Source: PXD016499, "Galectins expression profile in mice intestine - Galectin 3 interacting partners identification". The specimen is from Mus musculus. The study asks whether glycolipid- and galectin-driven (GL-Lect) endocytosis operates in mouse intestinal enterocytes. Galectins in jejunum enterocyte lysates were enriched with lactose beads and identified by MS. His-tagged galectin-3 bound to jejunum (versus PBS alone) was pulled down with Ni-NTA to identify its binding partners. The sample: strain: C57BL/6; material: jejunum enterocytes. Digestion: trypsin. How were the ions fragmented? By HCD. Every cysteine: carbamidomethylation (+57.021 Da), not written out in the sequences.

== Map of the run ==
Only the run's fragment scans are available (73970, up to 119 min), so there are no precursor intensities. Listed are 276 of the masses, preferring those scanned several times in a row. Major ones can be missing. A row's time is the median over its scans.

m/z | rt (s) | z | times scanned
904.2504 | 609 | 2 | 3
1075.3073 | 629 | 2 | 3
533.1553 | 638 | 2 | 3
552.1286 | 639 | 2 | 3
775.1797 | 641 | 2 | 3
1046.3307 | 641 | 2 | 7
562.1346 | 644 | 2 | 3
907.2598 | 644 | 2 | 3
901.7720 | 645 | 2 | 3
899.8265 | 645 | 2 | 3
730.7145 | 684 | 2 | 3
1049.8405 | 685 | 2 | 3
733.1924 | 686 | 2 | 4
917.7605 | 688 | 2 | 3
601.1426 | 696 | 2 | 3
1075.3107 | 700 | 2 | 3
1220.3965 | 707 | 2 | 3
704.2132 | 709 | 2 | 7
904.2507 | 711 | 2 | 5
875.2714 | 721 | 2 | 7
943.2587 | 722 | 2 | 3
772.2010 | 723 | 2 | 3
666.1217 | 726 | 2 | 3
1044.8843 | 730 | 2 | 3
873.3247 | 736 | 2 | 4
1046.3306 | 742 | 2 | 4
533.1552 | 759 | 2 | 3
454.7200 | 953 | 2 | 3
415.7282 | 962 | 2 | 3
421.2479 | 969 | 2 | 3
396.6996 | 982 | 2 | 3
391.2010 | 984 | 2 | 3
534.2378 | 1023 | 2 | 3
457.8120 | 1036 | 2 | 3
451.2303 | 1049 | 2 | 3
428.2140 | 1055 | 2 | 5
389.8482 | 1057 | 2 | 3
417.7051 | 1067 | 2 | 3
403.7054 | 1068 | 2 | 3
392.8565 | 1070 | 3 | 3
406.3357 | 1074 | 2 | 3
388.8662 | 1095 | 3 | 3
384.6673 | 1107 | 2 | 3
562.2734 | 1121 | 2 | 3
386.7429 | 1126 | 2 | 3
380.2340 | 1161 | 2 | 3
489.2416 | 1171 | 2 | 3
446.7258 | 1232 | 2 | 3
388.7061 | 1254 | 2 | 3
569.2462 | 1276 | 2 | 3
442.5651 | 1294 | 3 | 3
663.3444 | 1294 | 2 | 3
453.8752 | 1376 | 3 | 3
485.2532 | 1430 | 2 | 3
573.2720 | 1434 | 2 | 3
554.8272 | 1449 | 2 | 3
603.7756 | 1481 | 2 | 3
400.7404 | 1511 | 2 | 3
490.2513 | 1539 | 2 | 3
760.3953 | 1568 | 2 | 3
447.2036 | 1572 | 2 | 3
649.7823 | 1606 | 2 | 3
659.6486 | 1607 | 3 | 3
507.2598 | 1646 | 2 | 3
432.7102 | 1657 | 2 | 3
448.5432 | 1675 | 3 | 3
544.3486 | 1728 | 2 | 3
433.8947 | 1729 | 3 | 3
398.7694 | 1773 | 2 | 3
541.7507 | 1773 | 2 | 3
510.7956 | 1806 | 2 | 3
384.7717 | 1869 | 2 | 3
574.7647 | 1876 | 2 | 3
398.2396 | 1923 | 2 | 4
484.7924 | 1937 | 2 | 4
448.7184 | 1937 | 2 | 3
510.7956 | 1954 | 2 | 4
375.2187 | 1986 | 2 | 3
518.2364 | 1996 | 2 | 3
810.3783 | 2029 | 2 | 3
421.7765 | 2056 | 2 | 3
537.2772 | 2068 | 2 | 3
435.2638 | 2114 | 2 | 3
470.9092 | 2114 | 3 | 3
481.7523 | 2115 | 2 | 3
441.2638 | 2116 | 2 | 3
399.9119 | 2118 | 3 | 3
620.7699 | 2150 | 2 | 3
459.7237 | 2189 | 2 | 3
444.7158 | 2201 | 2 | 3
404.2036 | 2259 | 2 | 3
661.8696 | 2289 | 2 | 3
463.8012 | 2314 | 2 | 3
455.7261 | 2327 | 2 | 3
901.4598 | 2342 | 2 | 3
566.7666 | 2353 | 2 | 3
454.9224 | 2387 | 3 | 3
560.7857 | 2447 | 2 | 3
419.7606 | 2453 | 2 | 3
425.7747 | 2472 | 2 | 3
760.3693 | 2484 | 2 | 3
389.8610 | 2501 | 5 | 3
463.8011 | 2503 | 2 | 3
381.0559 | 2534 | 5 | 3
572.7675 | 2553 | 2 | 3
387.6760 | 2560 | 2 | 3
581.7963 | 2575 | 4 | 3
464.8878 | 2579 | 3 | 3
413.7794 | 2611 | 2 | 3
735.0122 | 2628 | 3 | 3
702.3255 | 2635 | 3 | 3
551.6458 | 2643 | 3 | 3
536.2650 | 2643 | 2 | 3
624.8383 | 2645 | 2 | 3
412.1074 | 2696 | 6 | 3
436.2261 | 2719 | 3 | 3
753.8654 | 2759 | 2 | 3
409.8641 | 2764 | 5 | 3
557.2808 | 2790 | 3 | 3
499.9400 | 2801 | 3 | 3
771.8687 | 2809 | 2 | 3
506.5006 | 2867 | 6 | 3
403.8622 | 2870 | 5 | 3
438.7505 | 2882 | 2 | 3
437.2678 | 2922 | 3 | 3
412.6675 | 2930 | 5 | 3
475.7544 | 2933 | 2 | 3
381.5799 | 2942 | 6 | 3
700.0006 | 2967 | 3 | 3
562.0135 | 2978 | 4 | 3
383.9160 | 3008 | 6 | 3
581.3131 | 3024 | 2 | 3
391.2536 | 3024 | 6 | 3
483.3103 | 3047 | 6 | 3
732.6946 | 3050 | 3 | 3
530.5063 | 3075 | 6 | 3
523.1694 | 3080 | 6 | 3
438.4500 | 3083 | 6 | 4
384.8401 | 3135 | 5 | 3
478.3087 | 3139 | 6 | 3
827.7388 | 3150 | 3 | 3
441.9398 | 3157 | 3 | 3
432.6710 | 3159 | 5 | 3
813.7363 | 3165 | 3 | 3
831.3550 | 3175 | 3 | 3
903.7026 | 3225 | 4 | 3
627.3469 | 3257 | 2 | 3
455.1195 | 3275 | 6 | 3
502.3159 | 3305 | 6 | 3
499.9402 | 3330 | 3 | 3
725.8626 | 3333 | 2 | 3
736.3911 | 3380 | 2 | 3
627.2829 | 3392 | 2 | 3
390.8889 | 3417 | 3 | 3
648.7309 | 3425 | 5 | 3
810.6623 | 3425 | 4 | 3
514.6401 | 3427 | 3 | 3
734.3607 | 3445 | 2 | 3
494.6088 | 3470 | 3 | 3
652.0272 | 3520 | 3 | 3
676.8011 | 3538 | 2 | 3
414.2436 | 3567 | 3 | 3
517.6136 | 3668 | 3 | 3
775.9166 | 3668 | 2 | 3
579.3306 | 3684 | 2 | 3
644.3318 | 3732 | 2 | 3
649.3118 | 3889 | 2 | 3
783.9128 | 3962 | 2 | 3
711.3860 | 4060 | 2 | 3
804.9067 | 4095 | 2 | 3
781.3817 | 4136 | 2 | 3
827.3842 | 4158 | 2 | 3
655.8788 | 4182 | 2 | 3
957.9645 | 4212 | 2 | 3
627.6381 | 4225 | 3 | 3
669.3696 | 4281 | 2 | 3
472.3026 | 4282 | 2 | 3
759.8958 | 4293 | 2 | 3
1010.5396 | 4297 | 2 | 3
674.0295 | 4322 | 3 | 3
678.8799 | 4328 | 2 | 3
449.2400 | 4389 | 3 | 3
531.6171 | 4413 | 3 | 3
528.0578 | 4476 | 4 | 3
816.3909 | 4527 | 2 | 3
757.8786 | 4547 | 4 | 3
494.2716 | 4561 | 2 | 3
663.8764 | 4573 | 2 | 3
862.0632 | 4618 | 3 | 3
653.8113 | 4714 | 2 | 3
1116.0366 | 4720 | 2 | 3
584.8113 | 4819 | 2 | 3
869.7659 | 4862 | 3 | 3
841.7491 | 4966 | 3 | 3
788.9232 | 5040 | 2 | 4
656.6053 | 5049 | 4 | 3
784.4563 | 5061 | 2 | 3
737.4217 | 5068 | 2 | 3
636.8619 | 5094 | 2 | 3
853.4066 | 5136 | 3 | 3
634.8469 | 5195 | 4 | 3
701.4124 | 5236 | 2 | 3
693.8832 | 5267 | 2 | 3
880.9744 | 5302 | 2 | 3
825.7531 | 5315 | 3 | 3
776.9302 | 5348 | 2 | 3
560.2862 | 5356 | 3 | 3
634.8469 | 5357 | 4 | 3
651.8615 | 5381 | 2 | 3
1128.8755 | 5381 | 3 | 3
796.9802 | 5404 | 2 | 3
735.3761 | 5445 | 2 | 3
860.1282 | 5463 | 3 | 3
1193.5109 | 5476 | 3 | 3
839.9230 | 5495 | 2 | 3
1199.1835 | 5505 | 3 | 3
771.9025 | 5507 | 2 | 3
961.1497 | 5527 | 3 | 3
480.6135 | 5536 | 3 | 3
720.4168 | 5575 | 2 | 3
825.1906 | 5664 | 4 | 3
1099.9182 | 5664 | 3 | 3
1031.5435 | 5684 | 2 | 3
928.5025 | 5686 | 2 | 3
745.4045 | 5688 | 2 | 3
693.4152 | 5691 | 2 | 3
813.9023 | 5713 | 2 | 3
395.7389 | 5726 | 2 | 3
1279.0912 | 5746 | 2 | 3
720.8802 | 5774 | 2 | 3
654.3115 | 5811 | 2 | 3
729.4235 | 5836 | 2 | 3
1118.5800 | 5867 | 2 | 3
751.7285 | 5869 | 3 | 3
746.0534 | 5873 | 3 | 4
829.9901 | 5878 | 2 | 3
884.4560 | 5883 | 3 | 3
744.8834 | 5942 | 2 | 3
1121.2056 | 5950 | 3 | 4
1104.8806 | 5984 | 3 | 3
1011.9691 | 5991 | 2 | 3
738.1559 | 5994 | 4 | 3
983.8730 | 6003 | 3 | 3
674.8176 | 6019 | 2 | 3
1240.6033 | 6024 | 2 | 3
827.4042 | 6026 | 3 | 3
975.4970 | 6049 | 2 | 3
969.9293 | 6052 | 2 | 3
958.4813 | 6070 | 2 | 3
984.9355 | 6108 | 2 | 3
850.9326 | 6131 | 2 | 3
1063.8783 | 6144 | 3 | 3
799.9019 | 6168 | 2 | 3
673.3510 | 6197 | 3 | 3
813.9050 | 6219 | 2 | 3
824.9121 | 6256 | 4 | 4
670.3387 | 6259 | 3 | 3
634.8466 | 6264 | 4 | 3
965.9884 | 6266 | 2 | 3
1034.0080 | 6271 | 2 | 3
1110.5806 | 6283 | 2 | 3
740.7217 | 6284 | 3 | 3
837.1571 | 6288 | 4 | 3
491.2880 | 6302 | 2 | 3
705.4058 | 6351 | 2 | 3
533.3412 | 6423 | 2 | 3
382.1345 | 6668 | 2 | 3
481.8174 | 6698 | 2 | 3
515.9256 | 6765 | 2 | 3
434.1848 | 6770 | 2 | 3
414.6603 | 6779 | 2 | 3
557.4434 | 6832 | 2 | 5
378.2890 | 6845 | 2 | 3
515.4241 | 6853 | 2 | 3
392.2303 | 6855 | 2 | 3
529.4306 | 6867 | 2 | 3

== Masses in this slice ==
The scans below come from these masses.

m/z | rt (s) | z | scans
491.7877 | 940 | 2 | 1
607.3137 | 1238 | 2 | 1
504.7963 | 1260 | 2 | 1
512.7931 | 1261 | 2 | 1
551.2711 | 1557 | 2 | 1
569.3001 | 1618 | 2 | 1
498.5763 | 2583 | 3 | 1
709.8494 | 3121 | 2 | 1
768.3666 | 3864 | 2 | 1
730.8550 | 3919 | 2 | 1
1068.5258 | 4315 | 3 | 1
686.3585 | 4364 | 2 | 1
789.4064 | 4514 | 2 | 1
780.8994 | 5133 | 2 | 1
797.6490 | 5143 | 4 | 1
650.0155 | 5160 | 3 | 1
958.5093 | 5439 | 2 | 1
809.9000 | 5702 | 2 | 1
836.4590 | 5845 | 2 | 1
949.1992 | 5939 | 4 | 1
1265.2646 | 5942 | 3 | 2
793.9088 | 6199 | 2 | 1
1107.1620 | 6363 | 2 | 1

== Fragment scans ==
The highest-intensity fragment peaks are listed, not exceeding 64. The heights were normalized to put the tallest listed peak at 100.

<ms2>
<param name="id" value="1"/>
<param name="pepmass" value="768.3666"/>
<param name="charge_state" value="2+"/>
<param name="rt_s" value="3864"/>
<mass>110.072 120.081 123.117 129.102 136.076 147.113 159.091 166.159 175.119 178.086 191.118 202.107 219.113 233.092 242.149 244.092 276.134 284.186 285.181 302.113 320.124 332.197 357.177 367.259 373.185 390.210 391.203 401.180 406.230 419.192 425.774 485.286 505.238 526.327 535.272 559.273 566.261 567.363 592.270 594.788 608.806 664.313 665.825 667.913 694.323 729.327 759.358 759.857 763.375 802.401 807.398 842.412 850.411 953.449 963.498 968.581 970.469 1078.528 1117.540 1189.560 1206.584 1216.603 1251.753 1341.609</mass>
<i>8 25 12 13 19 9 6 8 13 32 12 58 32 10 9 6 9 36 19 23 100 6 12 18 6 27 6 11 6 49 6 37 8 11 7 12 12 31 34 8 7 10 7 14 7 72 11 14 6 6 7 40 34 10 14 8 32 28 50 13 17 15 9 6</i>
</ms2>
Putative peptide: (+42.01)-YNVFQIHSDSQR
P(correct): 85%
Peaks accounted for: 320.12 [b2]; 729.33 [y6]; 1117.54 [y9]; 419.19 [b3]; 842.41 [y7]; 592.27 [y5]; 970.47 [y8]; 178.09 [a1]; 390.21 [y3]; 120.08 [immonium F]; 302.11 [b2-H2O]; 136.08 [immonium Y]; 1216.60 [y10]; 759.86 [parent-NH3++]; 175.12 [y1]; 559.27 [y9++]; 566.26 [b4]; 759.36 [parent-H2O++]; 401.18 [b3-H2O]; 953.45 [y8-NH3]; 242.15 [int(QI)]; 276.13 [int(FQ)]; 110.07 [immonium H]; 505.24 [y4]; 694.32 [b5]; 608.81 [y10++]; 807.40 [b6]; 665.83 [y11++]; 373.19 [y3-NH3]

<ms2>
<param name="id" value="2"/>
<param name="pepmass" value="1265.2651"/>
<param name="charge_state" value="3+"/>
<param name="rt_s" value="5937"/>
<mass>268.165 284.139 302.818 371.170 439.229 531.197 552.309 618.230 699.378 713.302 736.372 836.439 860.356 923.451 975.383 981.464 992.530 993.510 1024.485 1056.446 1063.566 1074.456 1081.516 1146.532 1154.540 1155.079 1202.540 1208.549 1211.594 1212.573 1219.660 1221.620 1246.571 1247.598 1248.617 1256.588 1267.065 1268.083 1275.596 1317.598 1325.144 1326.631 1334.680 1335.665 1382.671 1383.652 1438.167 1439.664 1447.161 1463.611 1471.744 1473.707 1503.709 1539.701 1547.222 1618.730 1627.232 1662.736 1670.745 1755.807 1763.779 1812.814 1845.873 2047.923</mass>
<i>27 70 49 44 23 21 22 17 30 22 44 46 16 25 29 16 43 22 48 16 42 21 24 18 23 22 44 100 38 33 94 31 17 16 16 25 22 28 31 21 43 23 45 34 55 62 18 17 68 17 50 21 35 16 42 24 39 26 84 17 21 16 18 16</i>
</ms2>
Putative peptide: GLPWSCSIEDVQNFLSDCTIHDGVAGVHFIYTR
P(correct): 99%
Peaks accounted for: 1208.55 [y31+++]; 1219.66 [y11]; 1670.75 [y29++]; 284.14 [int(PW)]; 1447.16 [y25++]; 1382.67 [y24++]; 1471.74 [y13]; 1024.49 [y18++]; 836.44 [y6]; 1334.68 [y12]; 371.17 [int(PWS)]; 736.37 [y13++]; 1325.14 [y23++]; 992.53 [y8]; 1547.22 [y27++]; 1063.57 [y9]; 1627.23 [y28++]; 1211.59 [y21++]; 1503.71 [y26++]; 1275.60 [y22++]; 699.38 [y5]; 268.17 [b3]; 923.45 [y16++]; 1618.73 [y28-NH3++]; 439.23 [y3]; 1154.54 [y20++]; 552.31 [y4]; 1763.78 [y30++]; 531.20 [int(PWSC)]; 1438.17 [y25-H2O++]; 1845.87 [y16]; 618.23 [int(PWSCS)]; 1539.70 [b28-NH3++]

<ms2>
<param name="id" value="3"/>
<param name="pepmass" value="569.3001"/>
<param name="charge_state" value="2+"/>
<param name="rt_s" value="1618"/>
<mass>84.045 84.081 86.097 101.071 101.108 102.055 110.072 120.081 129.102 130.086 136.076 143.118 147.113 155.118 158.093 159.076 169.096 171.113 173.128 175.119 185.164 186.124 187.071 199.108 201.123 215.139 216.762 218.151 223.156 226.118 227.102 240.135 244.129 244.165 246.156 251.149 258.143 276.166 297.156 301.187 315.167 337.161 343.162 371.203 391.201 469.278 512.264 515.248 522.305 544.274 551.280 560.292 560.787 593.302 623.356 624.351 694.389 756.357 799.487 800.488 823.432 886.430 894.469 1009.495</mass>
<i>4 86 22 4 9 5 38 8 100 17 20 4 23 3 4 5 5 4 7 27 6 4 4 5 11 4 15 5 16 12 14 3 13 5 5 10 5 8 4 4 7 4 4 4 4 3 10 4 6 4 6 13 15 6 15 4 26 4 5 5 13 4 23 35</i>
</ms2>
Putative peptide: KDAEATYLAR
P(correct): 99%
Peaks accounted for: 84.08 [immonium K-NH3]; 1009.50 [y9]; 175.12 [y1]; 694.39 [y6]; 894.47 [y8]; 86.10 [immonium L/I]; 136.08 [immonium Y]; 623.36 [y5]; 560.79 [parent-NH3++]; 227.10 [b2-NH3]; 244.13 [b2]; 560.29 [parent-H2O++]; 823.43 [y7]; 226.12 [b2-H2O]; 101.11 [a1]; 315.17 [b3]; 522.31 [y4]; 246.16 [y2]; 102.06 [immonium E]; 297.16 [b3-H2O]; 158.09 [y1-NH3]; 84.05 [immonium E-H2O]; 515.25 [b5]

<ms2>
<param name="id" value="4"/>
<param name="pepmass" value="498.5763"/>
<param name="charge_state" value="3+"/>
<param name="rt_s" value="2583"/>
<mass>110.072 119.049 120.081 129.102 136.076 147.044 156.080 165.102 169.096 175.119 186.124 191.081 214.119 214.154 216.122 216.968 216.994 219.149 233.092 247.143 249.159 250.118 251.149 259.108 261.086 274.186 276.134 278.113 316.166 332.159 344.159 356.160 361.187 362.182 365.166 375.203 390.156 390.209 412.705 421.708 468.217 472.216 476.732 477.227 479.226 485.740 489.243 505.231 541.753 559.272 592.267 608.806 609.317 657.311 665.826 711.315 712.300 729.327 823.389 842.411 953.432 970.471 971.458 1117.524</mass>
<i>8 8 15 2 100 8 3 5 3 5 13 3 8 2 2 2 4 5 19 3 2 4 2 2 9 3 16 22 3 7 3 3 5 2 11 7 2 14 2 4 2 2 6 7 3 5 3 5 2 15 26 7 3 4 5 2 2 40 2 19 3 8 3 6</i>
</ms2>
Compared with scan 1, the neutral mass is about 42.01 Da lighter. The peaks in common include scan 1's y4, y5, y6, y7, y8, y9++, y10++ and y11++. Shifted by that mass: that scan's b2 to 278.11.
Putative peptide: YNVFQIHSDSQR
P(correct): 99%
Peaks accounted for: 136.08 [immonium Y]; 729.33 [y6]; 592.27 [y5]; 278.11 [b2]; 842.41 [y7]; 276.13 [int(FQ)]; 559.27 [y9++]; 120.08 [immonium F]; 390.21 [y3]; 186.12 [int(NV-CO)]; 365.17 [y6++]; 261.09 [b2-NH3]; 110.07 [immonium H]; 970.47 [y8]; 214.12 [int(NV)]; 477.23 [y8-NH3++]; 608.81 [y10++]; 375.20 [int(VFQ)]; 476.73 [y8-H2O++]; 665.83 [y11++]; 219.15 [int(VF-CO)]; 485.74 [y8++]; 361.19 [int(NVF)]; 175.12 [y1]; 505.23 [y4]; 657.31 [y11-NH3++]; 250.12 [a2]; 421.71 [y7++]; 247.14 [int(VF)]; 356.16 [y6-H2O++]; 489.24 [int(NVFQ)]; 953.43 [y8-NH3]; 251.15 [int(IH)]; 712.30 [y6-NH3]; 711.32 [y6-H2O]; 412.71 [y7-H2O++]

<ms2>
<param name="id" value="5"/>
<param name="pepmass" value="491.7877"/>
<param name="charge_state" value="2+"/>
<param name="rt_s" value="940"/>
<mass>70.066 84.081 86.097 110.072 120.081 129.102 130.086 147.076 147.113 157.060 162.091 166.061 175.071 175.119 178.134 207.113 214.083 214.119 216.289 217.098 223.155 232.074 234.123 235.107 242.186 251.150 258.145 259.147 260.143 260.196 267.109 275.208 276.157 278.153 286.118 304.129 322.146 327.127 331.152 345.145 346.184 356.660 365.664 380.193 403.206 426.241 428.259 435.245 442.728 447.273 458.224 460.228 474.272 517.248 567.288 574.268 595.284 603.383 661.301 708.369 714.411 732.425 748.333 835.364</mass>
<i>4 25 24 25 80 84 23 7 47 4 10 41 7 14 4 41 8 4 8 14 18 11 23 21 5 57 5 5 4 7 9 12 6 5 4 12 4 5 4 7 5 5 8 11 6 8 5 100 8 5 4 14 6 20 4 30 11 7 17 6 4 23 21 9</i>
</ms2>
Putative peptide: IHETNLKK
P(correct): 99%
Peaks accounted for: 435.25 [y7++]; 129.10 [y1-H2O]; 251.15 [b2]; 147.11 [y1]; 110.07 [immonium H]; 84.08 [immonium K-NH3]; 86.10 [immonium L/I]; 732.43 [y6]; 130.09 [y1-NH3]; 223.16 [a2]; 275.21 [y2]; 595.28 [b5]; 380.19 [b3]; 426.24 [y7-H2O++]; 603.38 [y5]; 708.37 [b6]; 714.41 [y6-H2O]; 458.22 [int(ETNL)]; 567.29 [a5]
Likely also present: FSSSGGGGGGGR, 2+, precursor 491.72. Ions: 175.12 [y1]; 235.11 [b2]; 346.18 [y4]; 403.21 [y5]; 460.23 [y6]; 517.25 [y7]; 574.27 [y8]; 661.30 [y9]; 748.33 [y10]; 835.36 [y11]

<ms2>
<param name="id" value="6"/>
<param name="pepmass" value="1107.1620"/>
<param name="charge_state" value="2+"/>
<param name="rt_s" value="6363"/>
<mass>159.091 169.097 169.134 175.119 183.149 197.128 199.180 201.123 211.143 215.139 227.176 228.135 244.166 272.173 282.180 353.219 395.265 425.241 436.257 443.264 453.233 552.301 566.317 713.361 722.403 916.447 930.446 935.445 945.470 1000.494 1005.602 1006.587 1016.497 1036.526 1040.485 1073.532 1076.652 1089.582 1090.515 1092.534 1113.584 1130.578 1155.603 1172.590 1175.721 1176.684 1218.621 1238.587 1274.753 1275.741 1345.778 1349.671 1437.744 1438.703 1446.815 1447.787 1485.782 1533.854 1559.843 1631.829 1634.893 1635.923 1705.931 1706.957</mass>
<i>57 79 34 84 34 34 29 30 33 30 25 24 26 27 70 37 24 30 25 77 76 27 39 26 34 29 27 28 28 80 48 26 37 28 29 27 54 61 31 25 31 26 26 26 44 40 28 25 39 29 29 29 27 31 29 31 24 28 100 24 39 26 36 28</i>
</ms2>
Putative peptide: IIPAIATSTAVVAGLLGLELYK
P(correct): 90%
Peaks accounted for: 1076.65 [y10]; 1005.60 [y9]; 1175.72 [y11]; 1274.75 [y12]; 722.40 [y6]; 199.18 [a2]; 552.30 [y4]; 227.18 [b2]; 395.27 [b4]

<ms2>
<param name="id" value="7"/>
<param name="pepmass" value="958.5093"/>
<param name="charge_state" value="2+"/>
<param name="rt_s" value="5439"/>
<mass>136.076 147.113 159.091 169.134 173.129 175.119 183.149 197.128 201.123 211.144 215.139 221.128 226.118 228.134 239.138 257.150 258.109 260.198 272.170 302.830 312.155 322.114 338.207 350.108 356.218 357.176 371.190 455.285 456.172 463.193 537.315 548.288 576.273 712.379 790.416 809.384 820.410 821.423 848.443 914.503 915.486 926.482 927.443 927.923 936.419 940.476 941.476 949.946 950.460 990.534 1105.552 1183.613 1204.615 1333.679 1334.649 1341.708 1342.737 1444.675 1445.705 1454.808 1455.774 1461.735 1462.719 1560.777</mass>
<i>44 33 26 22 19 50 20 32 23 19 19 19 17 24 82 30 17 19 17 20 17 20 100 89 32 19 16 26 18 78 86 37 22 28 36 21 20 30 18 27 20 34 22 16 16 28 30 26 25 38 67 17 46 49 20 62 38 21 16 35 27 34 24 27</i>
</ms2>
Putative peptide: (+42.01)-ITVVQEVDTVEICGALK
P(correct): 65%
Peaks accounted for: 338.21 [b3-H2O]; 239.14 [b2-H2O]; 1105.55 [y10]; 1333.68 [y12]; 1204.62 [y11]; 990.53 [y9]; 548.29 [y5]; 790.42 [y7]; 1461.74 [y13]; 926.48 [b8]; 147.11 [y1]; 356.22 [b3]; 821.42 [y15-H2O++]; 257.15 [b2]; 712.38 [b6]; 1560.78 [y14]; 455.29 [b4]; 1444.68 [y13-NH3]; 357.18 [int(VQE)]; 260.20 [y2]

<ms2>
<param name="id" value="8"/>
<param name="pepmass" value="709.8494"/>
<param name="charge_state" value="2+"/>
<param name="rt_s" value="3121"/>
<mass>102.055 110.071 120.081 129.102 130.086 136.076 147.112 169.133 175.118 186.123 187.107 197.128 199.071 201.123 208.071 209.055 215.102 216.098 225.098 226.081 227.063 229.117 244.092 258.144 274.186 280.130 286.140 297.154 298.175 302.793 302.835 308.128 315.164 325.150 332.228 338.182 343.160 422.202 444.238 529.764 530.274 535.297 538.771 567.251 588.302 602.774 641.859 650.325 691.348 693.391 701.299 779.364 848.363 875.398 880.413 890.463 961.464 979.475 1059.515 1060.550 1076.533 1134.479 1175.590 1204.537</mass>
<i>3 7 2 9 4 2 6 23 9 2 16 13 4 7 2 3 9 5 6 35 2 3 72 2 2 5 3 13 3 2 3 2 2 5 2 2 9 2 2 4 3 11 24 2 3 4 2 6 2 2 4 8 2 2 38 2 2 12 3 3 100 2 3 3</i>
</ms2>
Putative peptide: ENVPVTEDNFVR
P(correct): 99%
Peaks accounted for: 1076.53 [y9]; 244.09 [b2]; 880.41 [y7]; 226.08 [b2-H2O]; 538.77 [y9++]; 169.13 [int(VP-CO)]; 197.13 [int(VP)]; 979.48 [y8]; 535.30 [y4]; 343.16 [b3]; 175.12 [y1]; 779.36 [y6]; 201.12 [int(VT)]; 650.33 [y5]; 216.10 [a2]; 325.15 [b3-H2O]; 529.76 [y9-H2O++]; 1175.59 [y10]; 102.06 [a1]; 1059.52 [y9-NH3]; 588.30 [y10++]; 298.18 [int(PVT)]; 227.06 [b2-NH3]; 120.08 [immonium F]; 315.16 [a3]; 961.46 [y8-H2O]; 422.20 [b4-H2O]; 274.19 [y2]

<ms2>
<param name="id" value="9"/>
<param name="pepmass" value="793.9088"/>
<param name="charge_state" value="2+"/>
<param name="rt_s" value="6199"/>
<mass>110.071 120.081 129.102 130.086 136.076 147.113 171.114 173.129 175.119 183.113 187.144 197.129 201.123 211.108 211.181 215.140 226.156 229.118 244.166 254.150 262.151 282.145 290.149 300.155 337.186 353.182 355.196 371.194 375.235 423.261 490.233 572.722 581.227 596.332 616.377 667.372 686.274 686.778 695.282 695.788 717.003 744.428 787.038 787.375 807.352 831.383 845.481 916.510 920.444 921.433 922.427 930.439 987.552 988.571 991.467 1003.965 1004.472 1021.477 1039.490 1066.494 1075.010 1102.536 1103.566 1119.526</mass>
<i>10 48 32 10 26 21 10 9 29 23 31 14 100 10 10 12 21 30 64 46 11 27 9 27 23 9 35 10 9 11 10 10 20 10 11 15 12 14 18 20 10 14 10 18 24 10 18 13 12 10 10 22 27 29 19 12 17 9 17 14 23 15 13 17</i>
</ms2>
Putative peptide: (+26.02)-INTLQAIWMMDPK
P(correct): 90%
Peaks accounted for: 244.17 [y2]; 254.15 [b2]; 355.20 [b3]; 129.10 [y1-H2O]; 807.35 [y6]; 337.19 [b3-H2O]; 147.11 [y1]; 226.16 [a2]; 991.47 [y8]; 1119.53 [y9]; 667.37 [b6]; 920.44 [y7]; 130.09 [y1-NH3]; 490.23 [y4]; 596.33 [b5]

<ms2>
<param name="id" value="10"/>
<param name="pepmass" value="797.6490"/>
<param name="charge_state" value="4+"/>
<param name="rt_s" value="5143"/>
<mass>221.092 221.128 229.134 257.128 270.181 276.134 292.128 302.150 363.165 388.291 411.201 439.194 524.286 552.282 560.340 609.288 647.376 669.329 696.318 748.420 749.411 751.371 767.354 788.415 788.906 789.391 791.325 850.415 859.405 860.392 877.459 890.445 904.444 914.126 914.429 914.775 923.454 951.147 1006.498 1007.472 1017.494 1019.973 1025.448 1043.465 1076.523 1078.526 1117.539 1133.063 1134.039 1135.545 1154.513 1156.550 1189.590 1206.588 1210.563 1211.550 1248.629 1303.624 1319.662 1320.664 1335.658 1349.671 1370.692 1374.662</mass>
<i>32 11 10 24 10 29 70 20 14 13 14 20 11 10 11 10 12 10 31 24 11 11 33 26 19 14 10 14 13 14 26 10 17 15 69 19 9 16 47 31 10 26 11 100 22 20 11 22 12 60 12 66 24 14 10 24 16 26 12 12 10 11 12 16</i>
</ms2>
Putative peptide: ATFQAYQILIGKDMEETIEEETSGDLKK
P(correct): 99%
Peaks accounted for: 1135.55 [y10]; 1006.50 [y9]; 877.46 [y8]; 1019.97 [y18++]; 748.42 [y7]; 1189.59 [y21++]; 1076.52 [y19++]; 1133.06 [y20++]; 302.15 [b3-H2O]; 1248.63 [y11]; 914.13 [y24+++]; 363.17 [int(QAY)]; 388.29 [y3]; 647.38 [y6]; 1370.69 [y24++]; 1349.67 [y12]; 560.34 [y5]; 1117.54 [y10-H2O]; 890.45 [y23+++]; 923.45 [b8]
Likely also present: GYAFIEFASFEDAK, 2+, precursor 797.88. Ions: 221.09 [b2]; 292.13 [b3]; 439.19 [b4]; 552.28 [b5]; 609.29 [y5]; 696.32 [y6]; 767.35 [y7]; 914.43 [y8]; 1043.47 [y9]; 1156.55 [y10]; 1303.62 [y11]; 1374.66 [y12]

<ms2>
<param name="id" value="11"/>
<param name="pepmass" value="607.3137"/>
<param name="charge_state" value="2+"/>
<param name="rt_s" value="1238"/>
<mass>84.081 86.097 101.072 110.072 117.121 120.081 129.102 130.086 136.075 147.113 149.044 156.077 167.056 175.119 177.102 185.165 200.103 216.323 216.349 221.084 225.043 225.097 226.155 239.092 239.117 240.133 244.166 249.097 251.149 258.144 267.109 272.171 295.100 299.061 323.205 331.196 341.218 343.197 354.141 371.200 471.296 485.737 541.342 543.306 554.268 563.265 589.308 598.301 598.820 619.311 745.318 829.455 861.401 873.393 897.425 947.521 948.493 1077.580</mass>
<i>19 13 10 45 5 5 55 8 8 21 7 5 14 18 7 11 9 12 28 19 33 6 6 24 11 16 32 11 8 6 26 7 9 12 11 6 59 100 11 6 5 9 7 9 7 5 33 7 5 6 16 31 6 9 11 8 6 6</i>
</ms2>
Putative peptide: HESVEYKPPK
P(correct): 99%
Peaks accounted for: 341.22 [y3]; 129.10 [y1-H2O]; 110.07 [immonium H]; 244.17 [y2]; 267.11 [b2]; 147.11 [y1]; 84.08 [immonium K-NH3]; 745.32 [b6]; 323.21 [y3-H2O]; 239.12 [a2]; 354.14 [b3]; 249.10 [b2-H2O]; 485.74 [b8++]; 947.52 [y8]; 130.09 [y1-NH3]; 136.08 [immonium Y]; 226.16 [y2-H2O]

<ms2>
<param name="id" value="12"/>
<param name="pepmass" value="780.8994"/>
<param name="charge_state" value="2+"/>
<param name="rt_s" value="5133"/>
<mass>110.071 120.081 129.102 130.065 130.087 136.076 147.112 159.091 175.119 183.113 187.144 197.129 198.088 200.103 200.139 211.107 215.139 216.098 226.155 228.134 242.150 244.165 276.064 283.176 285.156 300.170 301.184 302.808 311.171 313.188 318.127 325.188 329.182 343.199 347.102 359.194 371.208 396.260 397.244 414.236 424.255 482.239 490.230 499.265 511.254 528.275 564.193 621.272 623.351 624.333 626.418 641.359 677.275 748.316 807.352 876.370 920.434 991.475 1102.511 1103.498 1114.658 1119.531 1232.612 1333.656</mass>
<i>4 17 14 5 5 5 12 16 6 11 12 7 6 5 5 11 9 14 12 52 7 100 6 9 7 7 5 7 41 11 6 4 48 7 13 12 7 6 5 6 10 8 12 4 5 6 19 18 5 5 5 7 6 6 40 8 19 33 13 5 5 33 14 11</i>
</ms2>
Relative to scan 9, the neutral mass is about 26.02 Da lighter. Shared peaks include scan 9's y1, y2, y4, y6, y7, y8 and y9. Shifted by that mass: that scan's b2 to 228.13, b3 to 329.18, b6 to 641.36.
Putative peptide: INTLQAIWMMDPK
P(correct): 99%
Peaks accounted for: 244.17 [y2]; 228.13 [b2]; 329.18 [b3]; 311.17 [b3-H2O]; 807.35 [y6]; 1119.53 [y9]; 991.48 [y8]; 920.43 [y7]; 564.19 [int(WMMD)]; 621.27 [y5]; 159.09 [immonium W]; 129.10 [y1-H2O]; 216.10 [int(NT)]; 1232.61 [y10]; 1102.51 [y9-NH3]; 226.16 [y2-H2O]; 490.23 [y4]; 187.14 [int(TL-CO)]; 147.11 [y1]; 359.19 [y3]; 1333.66 [y11]; 313.19 [int(LQA)]; 211.11 [b2-NH3]; 424.26 [b4-H2O]; 215.14 [int(TL)]; 641.36 [b6]; 300.17 [int(IW)]; 197.13 [int(TL-H2O)]; 371.21 [int(AIW)]; 343.20 [int(TLQ)]; 242.15 [int(LQ)]; 318.13 [int(WM)]; 414.24 [int(TLQA)]; 198.09 [int(NT-H2O)]; 623.35 [b6-H2O]; 200.14 [a2]; 624.33 [b6-NH3]; 130.09 [y1-NH3]; 200.10 [int(QA)]; 301.18 [a3]; 499.27 [int(QAIW)]; 325.19 [int(TLQ-H2O)]

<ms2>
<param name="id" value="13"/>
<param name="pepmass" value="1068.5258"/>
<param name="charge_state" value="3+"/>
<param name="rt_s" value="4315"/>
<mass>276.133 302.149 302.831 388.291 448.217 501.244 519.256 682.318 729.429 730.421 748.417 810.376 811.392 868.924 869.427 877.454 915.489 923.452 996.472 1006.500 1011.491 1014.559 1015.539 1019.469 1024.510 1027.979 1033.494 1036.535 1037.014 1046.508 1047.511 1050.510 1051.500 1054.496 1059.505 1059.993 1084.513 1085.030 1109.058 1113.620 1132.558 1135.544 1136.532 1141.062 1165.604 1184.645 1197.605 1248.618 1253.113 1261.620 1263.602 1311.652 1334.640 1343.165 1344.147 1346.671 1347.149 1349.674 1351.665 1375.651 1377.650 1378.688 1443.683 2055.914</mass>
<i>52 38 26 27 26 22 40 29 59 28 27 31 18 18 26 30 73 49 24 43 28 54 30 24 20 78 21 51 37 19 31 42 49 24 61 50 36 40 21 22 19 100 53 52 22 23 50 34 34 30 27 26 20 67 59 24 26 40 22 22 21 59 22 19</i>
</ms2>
Compared with scan 10, this peptide measures about 15.99 Da heavier. Recurring here: scan 10's b8, y3, y7, y8, y9, y10, y11 and y12. Shifted by that mass, divided by the ion's charge: that scan's y18++ to 1027.98, y19++ to 1084.51, y20++ to 1141.06, y21++ to 1197.61, y24++ to 1378.69.
Putative peptide: ATFQAYQILIGKDM(+15.99)EETIEEETSGDLKK
P(correct): 99%
Peaks accounted for: 1135.54 [y10]; 1027.98 [y18++]; 1343.17 [y23++]; 1378.69 [y24++]; 276.13 [int(FQ)]; 1141.06 [y20++]; 1036.54 [b9]; 1197.61 [y21++]; 923.45 [b8]; 1006.50 [y9]; 519.26 [b5]; 1349.67 [y12]; 302.15 [b3-H2O]; 1084.51 [y19++]; 1253.11 [y22-NH3++]; 1248.62 [y11]; 810.38 [b7]; 877.45 [y8]; 1261.62 [y22++]; 682.32 [b6]; 730.42 [y7-H2O]; 388.29 [y3]; 748.42 [y7]; 448.22 [b4]; 1019.47 [y18-NH3++]; 1346.67 [y24-CH4SO++]; 1165.60 [y21-CH4SO++]; 501.24 [b5-H2O]; 1109.06 [y20-CH4SO++]; 1334.64 [y23-NH3++]; 1132.56 [y20-NH3++]

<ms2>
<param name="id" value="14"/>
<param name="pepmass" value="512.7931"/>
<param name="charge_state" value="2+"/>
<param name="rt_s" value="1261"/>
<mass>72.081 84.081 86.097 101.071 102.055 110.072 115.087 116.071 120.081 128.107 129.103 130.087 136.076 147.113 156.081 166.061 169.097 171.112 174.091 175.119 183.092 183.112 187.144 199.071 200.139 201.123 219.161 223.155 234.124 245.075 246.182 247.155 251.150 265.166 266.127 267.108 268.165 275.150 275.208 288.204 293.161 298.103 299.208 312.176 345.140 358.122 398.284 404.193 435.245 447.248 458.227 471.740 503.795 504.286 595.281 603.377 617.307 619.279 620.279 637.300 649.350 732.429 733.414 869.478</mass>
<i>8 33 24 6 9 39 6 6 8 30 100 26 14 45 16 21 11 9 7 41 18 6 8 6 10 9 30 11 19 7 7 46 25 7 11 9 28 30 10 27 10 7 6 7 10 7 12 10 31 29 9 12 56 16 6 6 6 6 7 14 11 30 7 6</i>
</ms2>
Against scan 5, the neutral mass is about 42.01 Da heavier. Recurring here: scan 5's y1, y2, y5, y6 and y7++. Shifted by that mass: scan 5's b2 to 293.16, b5 to 637.30.
Putative peptide: (+42.01)-IHETNLKK
P(correct): 90%
Peaks accounted for: 129.10 [y1-H2O]; 503.80 [parent-H2O++]; 147.11 [y1]; 110.07 [immonium H]; 84.08 [immonium K-NH3]; 435.25 [y7++]; 128.11 [a1]; 732.43 [y6]; 275.15 [b2-H2O]; 130.09 [y1-NH3]; 86.10 [immonium L/I]; 504.29 [parent-NH3++]; 637.30 [b5]; 293.16 [b2]; 275.21 [y2]; 345.14 [int(ETN)]; 404.19 [b3-H2O]; 458.23 [int(ETNL)]; 102.06 [immonium E]; 265.17 [a2]; 620.28 [b5-NH3]; 869.48 [y7]; 603.38 [y5]; 619.28 [b5-H2O]

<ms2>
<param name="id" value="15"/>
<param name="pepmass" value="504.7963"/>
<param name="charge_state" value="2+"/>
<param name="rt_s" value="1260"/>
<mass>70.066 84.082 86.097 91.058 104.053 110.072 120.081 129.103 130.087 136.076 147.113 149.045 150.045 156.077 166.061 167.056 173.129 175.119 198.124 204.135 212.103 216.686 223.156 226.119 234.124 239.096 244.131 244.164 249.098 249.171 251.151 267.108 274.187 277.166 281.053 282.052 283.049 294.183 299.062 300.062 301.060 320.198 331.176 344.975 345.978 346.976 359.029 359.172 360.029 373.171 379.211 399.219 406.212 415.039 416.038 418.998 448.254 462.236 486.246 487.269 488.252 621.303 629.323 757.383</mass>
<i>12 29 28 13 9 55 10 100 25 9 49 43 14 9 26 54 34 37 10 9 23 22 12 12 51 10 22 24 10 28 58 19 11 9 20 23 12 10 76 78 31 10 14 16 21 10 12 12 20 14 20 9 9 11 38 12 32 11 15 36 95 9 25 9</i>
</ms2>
Putative peptide: not identified

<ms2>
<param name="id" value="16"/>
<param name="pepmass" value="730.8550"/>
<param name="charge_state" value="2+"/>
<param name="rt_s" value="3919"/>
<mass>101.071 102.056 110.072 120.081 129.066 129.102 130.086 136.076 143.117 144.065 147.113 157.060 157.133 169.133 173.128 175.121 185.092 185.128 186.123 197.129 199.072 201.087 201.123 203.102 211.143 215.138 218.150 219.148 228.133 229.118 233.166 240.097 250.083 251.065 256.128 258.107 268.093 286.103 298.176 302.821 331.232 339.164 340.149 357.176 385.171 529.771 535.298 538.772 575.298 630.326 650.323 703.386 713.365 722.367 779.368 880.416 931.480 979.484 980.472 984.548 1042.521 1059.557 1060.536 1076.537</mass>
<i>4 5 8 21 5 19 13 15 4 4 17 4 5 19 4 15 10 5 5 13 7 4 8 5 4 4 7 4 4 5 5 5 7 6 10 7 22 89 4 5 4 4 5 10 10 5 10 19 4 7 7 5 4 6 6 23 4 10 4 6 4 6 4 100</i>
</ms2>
Against scan 8, this peptide measures about 42.01 Da heavier. Recurring here: scan 8's y1, y4, y5, y6, y7, y8, y9 and y9++. Shifted by that mass: scan 8's b2 to 286.10, b3 to 385.17.
Putative peptide: (+42.01)-ENVPVTEDNFVR
P(correct): 85%
Peaks accounted for: 1076.54 [y9]; 286.10 [b2]; 880.42 [y7]; 268.09 [b2-H2O]; 120.08 [immonium F]; 538.77 [y9++]; 169.13 [int(VP-CO)]; 175.12 [y1]; 197.13 [int(VP)]; 979.48 [y8]; 385.17 [b3]; 357.18 [a3]; 535.30 [y4]; 201.12 [int(VT)]; 258.11 [a2]; 650.32 [y5]; 779.37 [y6]; 529.77 [y9-H2O++]; 102.06 [immonium E]; 173.13 [int(VT-CO)]; 298.18 [int(PVT)]; 144.07 [a1]

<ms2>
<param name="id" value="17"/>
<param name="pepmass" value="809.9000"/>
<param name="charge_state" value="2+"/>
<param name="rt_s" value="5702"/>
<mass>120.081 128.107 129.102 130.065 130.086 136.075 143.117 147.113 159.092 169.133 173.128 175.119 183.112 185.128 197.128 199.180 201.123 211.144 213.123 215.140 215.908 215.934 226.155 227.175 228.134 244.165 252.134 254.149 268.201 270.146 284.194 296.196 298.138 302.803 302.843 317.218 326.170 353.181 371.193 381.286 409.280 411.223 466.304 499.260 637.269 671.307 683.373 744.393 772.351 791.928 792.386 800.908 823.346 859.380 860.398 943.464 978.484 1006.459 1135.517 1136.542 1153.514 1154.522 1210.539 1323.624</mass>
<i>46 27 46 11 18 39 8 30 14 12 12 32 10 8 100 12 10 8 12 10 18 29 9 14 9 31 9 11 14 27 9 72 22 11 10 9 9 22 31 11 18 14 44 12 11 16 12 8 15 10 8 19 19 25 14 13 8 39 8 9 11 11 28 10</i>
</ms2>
Putative peptide: (+42.01)-INTLQAIWMM(+15.99)DPK
P(correct): 45%
Other contenders: (+42.01)-INTLQAIWM(+15.99)MDPK, probability 40%
The site of the modification is ambiguous.
Peaks accounted for (best match): 129.10 [y1-H2O]; 244.17 [y2]; 371.19 [b3]; 147.11 [y1]; 270.15 [b2]; 128.11 [a1]; 353.18 [b3-H2O]; 823.35 [y6]; 130.09 [y1-NH3]; 159.09 [immonium W]; 683.37 [b6]; 637.27 [y5]; 226.16 [y2-H2O]; 252.13 [b2-H2O]; 1135.52 [y9]

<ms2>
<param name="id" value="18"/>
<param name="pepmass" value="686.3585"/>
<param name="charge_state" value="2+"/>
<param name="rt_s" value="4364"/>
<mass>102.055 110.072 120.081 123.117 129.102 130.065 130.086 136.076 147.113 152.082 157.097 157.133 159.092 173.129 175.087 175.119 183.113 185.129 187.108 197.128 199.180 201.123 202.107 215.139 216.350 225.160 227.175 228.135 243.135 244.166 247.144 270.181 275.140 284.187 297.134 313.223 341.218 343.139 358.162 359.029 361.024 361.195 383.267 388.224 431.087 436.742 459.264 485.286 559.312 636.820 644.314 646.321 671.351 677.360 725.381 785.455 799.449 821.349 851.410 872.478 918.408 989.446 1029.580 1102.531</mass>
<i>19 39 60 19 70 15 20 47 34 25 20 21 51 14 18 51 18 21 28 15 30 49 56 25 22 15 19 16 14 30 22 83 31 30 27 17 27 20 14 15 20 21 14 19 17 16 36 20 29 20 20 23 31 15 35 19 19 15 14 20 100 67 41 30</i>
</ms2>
Putative peptide: unassigned

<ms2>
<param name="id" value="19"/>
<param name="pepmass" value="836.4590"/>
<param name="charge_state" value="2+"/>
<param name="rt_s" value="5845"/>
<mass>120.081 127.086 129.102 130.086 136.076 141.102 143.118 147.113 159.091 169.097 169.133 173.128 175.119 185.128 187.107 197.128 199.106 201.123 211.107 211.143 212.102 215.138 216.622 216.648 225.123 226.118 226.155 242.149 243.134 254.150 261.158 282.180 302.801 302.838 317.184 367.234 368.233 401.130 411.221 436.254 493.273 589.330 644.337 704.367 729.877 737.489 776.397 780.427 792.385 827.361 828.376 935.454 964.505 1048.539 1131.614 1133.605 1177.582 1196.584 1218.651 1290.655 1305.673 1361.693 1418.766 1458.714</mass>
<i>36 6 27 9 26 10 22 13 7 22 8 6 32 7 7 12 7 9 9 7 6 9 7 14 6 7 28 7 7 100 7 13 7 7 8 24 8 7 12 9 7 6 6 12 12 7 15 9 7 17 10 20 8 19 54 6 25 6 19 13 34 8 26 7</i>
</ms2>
Putative peptide: (+26.02)-VQLSSPGQLFTALER
P(correct): 40%
Peaks accounted for: 254.15 [b2]; 1131.61 [y10]; 120.08 [immonium F]; 1305.67 [y12]; 175.12 [y1]; 226.16 [a2]; 1418.77 [y13]; 367.23 [b3]; 1218.65 [y11]; 201.12 [int(LS)]; 215.14 [int(LE-CO)]; 436.25 [b4-H2O]; 185.13 [int(AL)]; 242.15 [int(QL)]; 261.16 [int(LF)]; 243.13 [int(LE)]; 225.12 [int(LE-H2O)]; 644.34 [y12-H2O++]; 589.33 [y5]; 173.13 [int(LS-CO)]

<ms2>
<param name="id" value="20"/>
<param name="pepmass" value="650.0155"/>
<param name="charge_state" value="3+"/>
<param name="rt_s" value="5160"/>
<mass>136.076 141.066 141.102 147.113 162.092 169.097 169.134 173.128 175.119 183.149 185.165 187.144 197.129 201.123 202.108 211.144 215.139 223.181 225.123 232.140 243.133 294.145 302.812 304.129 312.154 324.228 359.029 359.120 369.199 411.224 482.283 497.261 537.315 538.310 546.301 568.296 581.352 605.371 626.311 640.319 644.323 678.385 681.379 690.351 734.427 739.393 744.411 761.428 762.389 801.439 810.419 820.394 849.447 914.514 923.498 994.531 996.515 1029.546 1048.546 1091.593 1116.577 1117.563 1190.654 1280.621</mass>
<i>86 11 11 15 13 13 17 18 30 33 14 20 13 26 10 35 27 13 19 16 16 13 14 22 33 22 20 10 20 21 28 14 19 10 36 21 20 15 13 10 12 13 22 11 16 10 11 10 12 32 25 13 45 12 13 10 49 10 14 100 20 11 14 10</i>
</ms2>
Putative peptide: ITPLLMYSDLGYVIHGR
P(correct): 99%
Peaks accounted for: 136.08 [immonium Y]; 801.44 [y7]; 175.12 [y1]; 482.28 [y4]; 215.14 [b2]; 810.42 [y14-NH3++]; 324.23 [int(PLL)]; 581.35 [y5]; 187.14 [a2]; 369.20 [y3]; 1116.58 [y10]; 232.14 [y2]; 197.13 [b2-H2O]; 914.51 [y8]; 762.39 [y13++]; 744.41 [y6]; 1029.55 [y9]; 640.32 [y11++]

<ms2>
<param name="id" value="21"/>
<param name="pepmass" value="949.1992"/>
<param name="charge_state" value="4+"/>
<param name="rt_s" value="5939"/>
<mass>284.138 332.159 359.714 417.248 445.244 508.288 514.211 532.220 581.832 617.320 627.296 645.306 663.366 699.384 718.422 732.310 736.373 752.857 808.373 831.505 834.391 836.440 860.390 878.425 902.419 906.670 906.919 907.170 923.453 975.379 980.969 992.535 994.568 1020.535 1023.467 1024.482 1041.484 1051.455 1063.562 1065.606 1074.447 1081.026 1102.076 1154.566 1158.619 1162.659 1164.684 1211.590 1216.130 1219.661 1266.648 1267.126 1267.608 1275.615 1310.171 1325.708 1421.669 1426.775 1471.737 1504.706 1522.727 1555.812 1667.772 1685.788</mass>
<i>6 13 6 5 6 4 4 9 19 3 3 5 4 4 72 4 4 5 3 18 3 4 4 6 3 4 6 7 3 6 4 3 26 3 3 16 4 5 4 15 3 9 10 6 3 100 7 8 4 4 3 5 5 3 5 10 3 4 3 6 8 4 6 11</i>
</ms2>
Same neutral mass as scan 2, in a different charge state and at about the same time. The peaks in common include that scan's y9, y11, y13, y13++, y16++, y18++, y21++ and y22++.
Putative peptide: GLPWSCSIEDVQNFLSDCTIHDGVAGVHFIYTR
P(correct): 90%
Peaks accounted for: 1162.66 [y10]; 581.83 [y10++]; 1024.48 [y18++]; 1081.03 [y19++]; 1211.59 [y21++]; 907.17 [y31++++ 2nd isotope]; 1154.57 [y20++]; 906.92 [y31++++ isotope]; 1219.66 [y11]; 736.37 [y13++]; 1063.56 [y9]; 980.97 [y17++]; 699.38 [y5]; 836.44 [y6]; 906.67 [y31++++]; 1275.62 [y22++]; 1471.74 [y13]; 923.45 [y16++]; 992.54 [y8]

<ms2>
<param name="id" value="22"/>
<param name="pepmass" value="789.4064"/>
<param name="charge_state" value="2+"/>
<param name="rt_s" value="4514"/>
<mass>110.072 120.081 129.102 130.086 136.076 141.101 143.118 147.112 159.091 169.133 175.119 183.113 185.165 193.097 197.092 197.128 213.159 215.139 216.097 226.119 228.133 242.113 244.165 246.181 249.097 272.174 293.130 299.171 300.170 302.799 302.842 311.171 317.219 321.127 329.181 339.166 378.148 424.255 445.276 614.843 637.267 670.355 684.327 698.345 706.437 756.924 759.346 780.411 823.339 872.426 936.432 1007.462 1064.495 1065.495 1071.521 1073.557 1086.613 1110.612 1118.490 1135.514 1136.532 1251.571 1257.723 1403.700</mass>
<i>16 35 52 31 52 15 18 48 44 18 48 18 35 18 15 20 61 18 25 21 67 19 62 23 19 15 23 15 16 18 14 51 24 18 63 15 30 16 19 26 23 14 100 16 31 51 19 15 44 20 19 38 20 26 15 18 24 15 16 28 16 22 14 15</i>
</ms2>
Putative peptide: INTLQAIWMM(+15.99)DPK selected as M+1
P(correct): 55%
Other contenders: INTLQAIWM(+15.99)MDPK selected as M+1, probability 35%
The site of the modification is ambiguous.
Peaks accounted for (best match): 228.13 [b2]; 329.18 [b3]; 244.17 [y2]; 129.10 [y1-H2O]; 311.17 [b3-H2O]; 147.11 [y1]; 823.34 [y6]; 159.09 [immonium W]; 1007.46 [y8]; 130.09 [y1-NH3]; 1135.51 [y9]; 637.27 [y5]; 872.43 [y7-CH4SO]; 759.35 [y6-CH4SO]; 936.43 [y7]; 1118.49 [y9-NH3]; 424.26 [b4-H2O]; 1071.52 [y9-CH4SO]

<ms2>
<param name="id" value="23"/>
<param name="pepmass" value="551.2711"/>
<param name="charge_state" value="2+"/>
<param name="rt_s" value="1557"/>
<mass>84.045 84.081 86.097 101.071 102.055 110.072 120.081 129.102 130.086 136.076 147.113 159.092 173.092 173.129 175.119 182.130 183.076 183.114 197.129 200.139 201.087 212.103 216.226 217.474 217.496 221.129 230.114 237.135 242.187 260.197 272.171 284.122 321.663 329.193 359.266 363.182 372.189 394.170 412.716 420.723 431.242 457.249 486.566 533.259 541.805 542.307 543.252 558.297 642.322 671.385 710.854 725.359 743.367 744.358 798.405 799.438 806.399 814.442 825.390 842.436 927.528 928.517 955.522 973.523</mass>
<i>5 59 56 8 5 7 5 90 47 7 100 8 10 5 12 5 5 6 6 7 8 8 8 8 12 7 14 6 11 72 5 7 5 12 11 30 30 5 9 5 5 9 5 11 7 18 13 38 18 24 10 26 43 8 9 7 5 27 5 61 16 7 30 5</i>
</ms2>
Putative peptide: no confident match

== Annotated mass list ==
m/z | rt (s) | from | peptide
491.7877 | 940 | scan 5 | IHETNLKK
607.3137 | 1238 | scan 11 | HESVEYKPPK
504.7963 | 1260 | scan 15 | unknown
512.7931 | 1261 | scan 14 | (+42.01)-IHETNLKK
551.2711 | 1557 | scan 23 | unknown
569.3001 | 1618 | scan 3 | KDAEATYLAR
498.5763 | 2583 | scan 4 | YNVFQIHSDSQR
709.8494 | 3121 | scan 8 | ENVPVTEDNFVR
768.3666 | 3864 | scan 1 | (+42.01)-YNVFQIHSDSQR
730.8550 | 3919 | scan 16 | (+42.01)-ENVPVTEDNFVR
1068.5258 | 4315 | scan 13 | ATFQAYQILIGKDM(+15.99)EETIEEETSGDLKK
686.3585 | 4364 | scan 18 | unknown
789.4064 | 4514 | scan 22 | INTLQAIWMM(+15.99)DPK selected as M+1 (site uncertain)
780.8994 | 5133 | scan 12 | INTLQAIWMMDPK
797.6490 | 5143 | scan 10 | ATFQAYQILIGKDMEETIEEETSGDLKK
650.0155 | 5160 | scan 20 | ITPLLMYSDLGYVIHGR
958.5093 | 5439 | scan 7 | (+42.01)-ITVVQEVDTVEICGALK (uncertain)
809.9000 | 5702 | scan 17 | (+42.01)-INTLQAIWMM(+15.99)DPK (site uncertain)
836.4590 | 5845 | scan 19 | (+26.02)-VQLSSPGQLFTALER (only a guess)
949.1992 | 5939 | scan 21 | GLPWSCSIEDVQNFLSDCTIHDGVAGVHFIYTR
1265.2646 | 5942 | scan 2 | GLPWSCSIEDVQNFLSDCTIHDGVAGVHFIYTR
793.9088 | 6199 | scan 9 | (+26.02)-INTLQAIWMMDPK
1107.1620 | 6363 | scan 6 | IIPAIATSTAVVAGLLGLELYK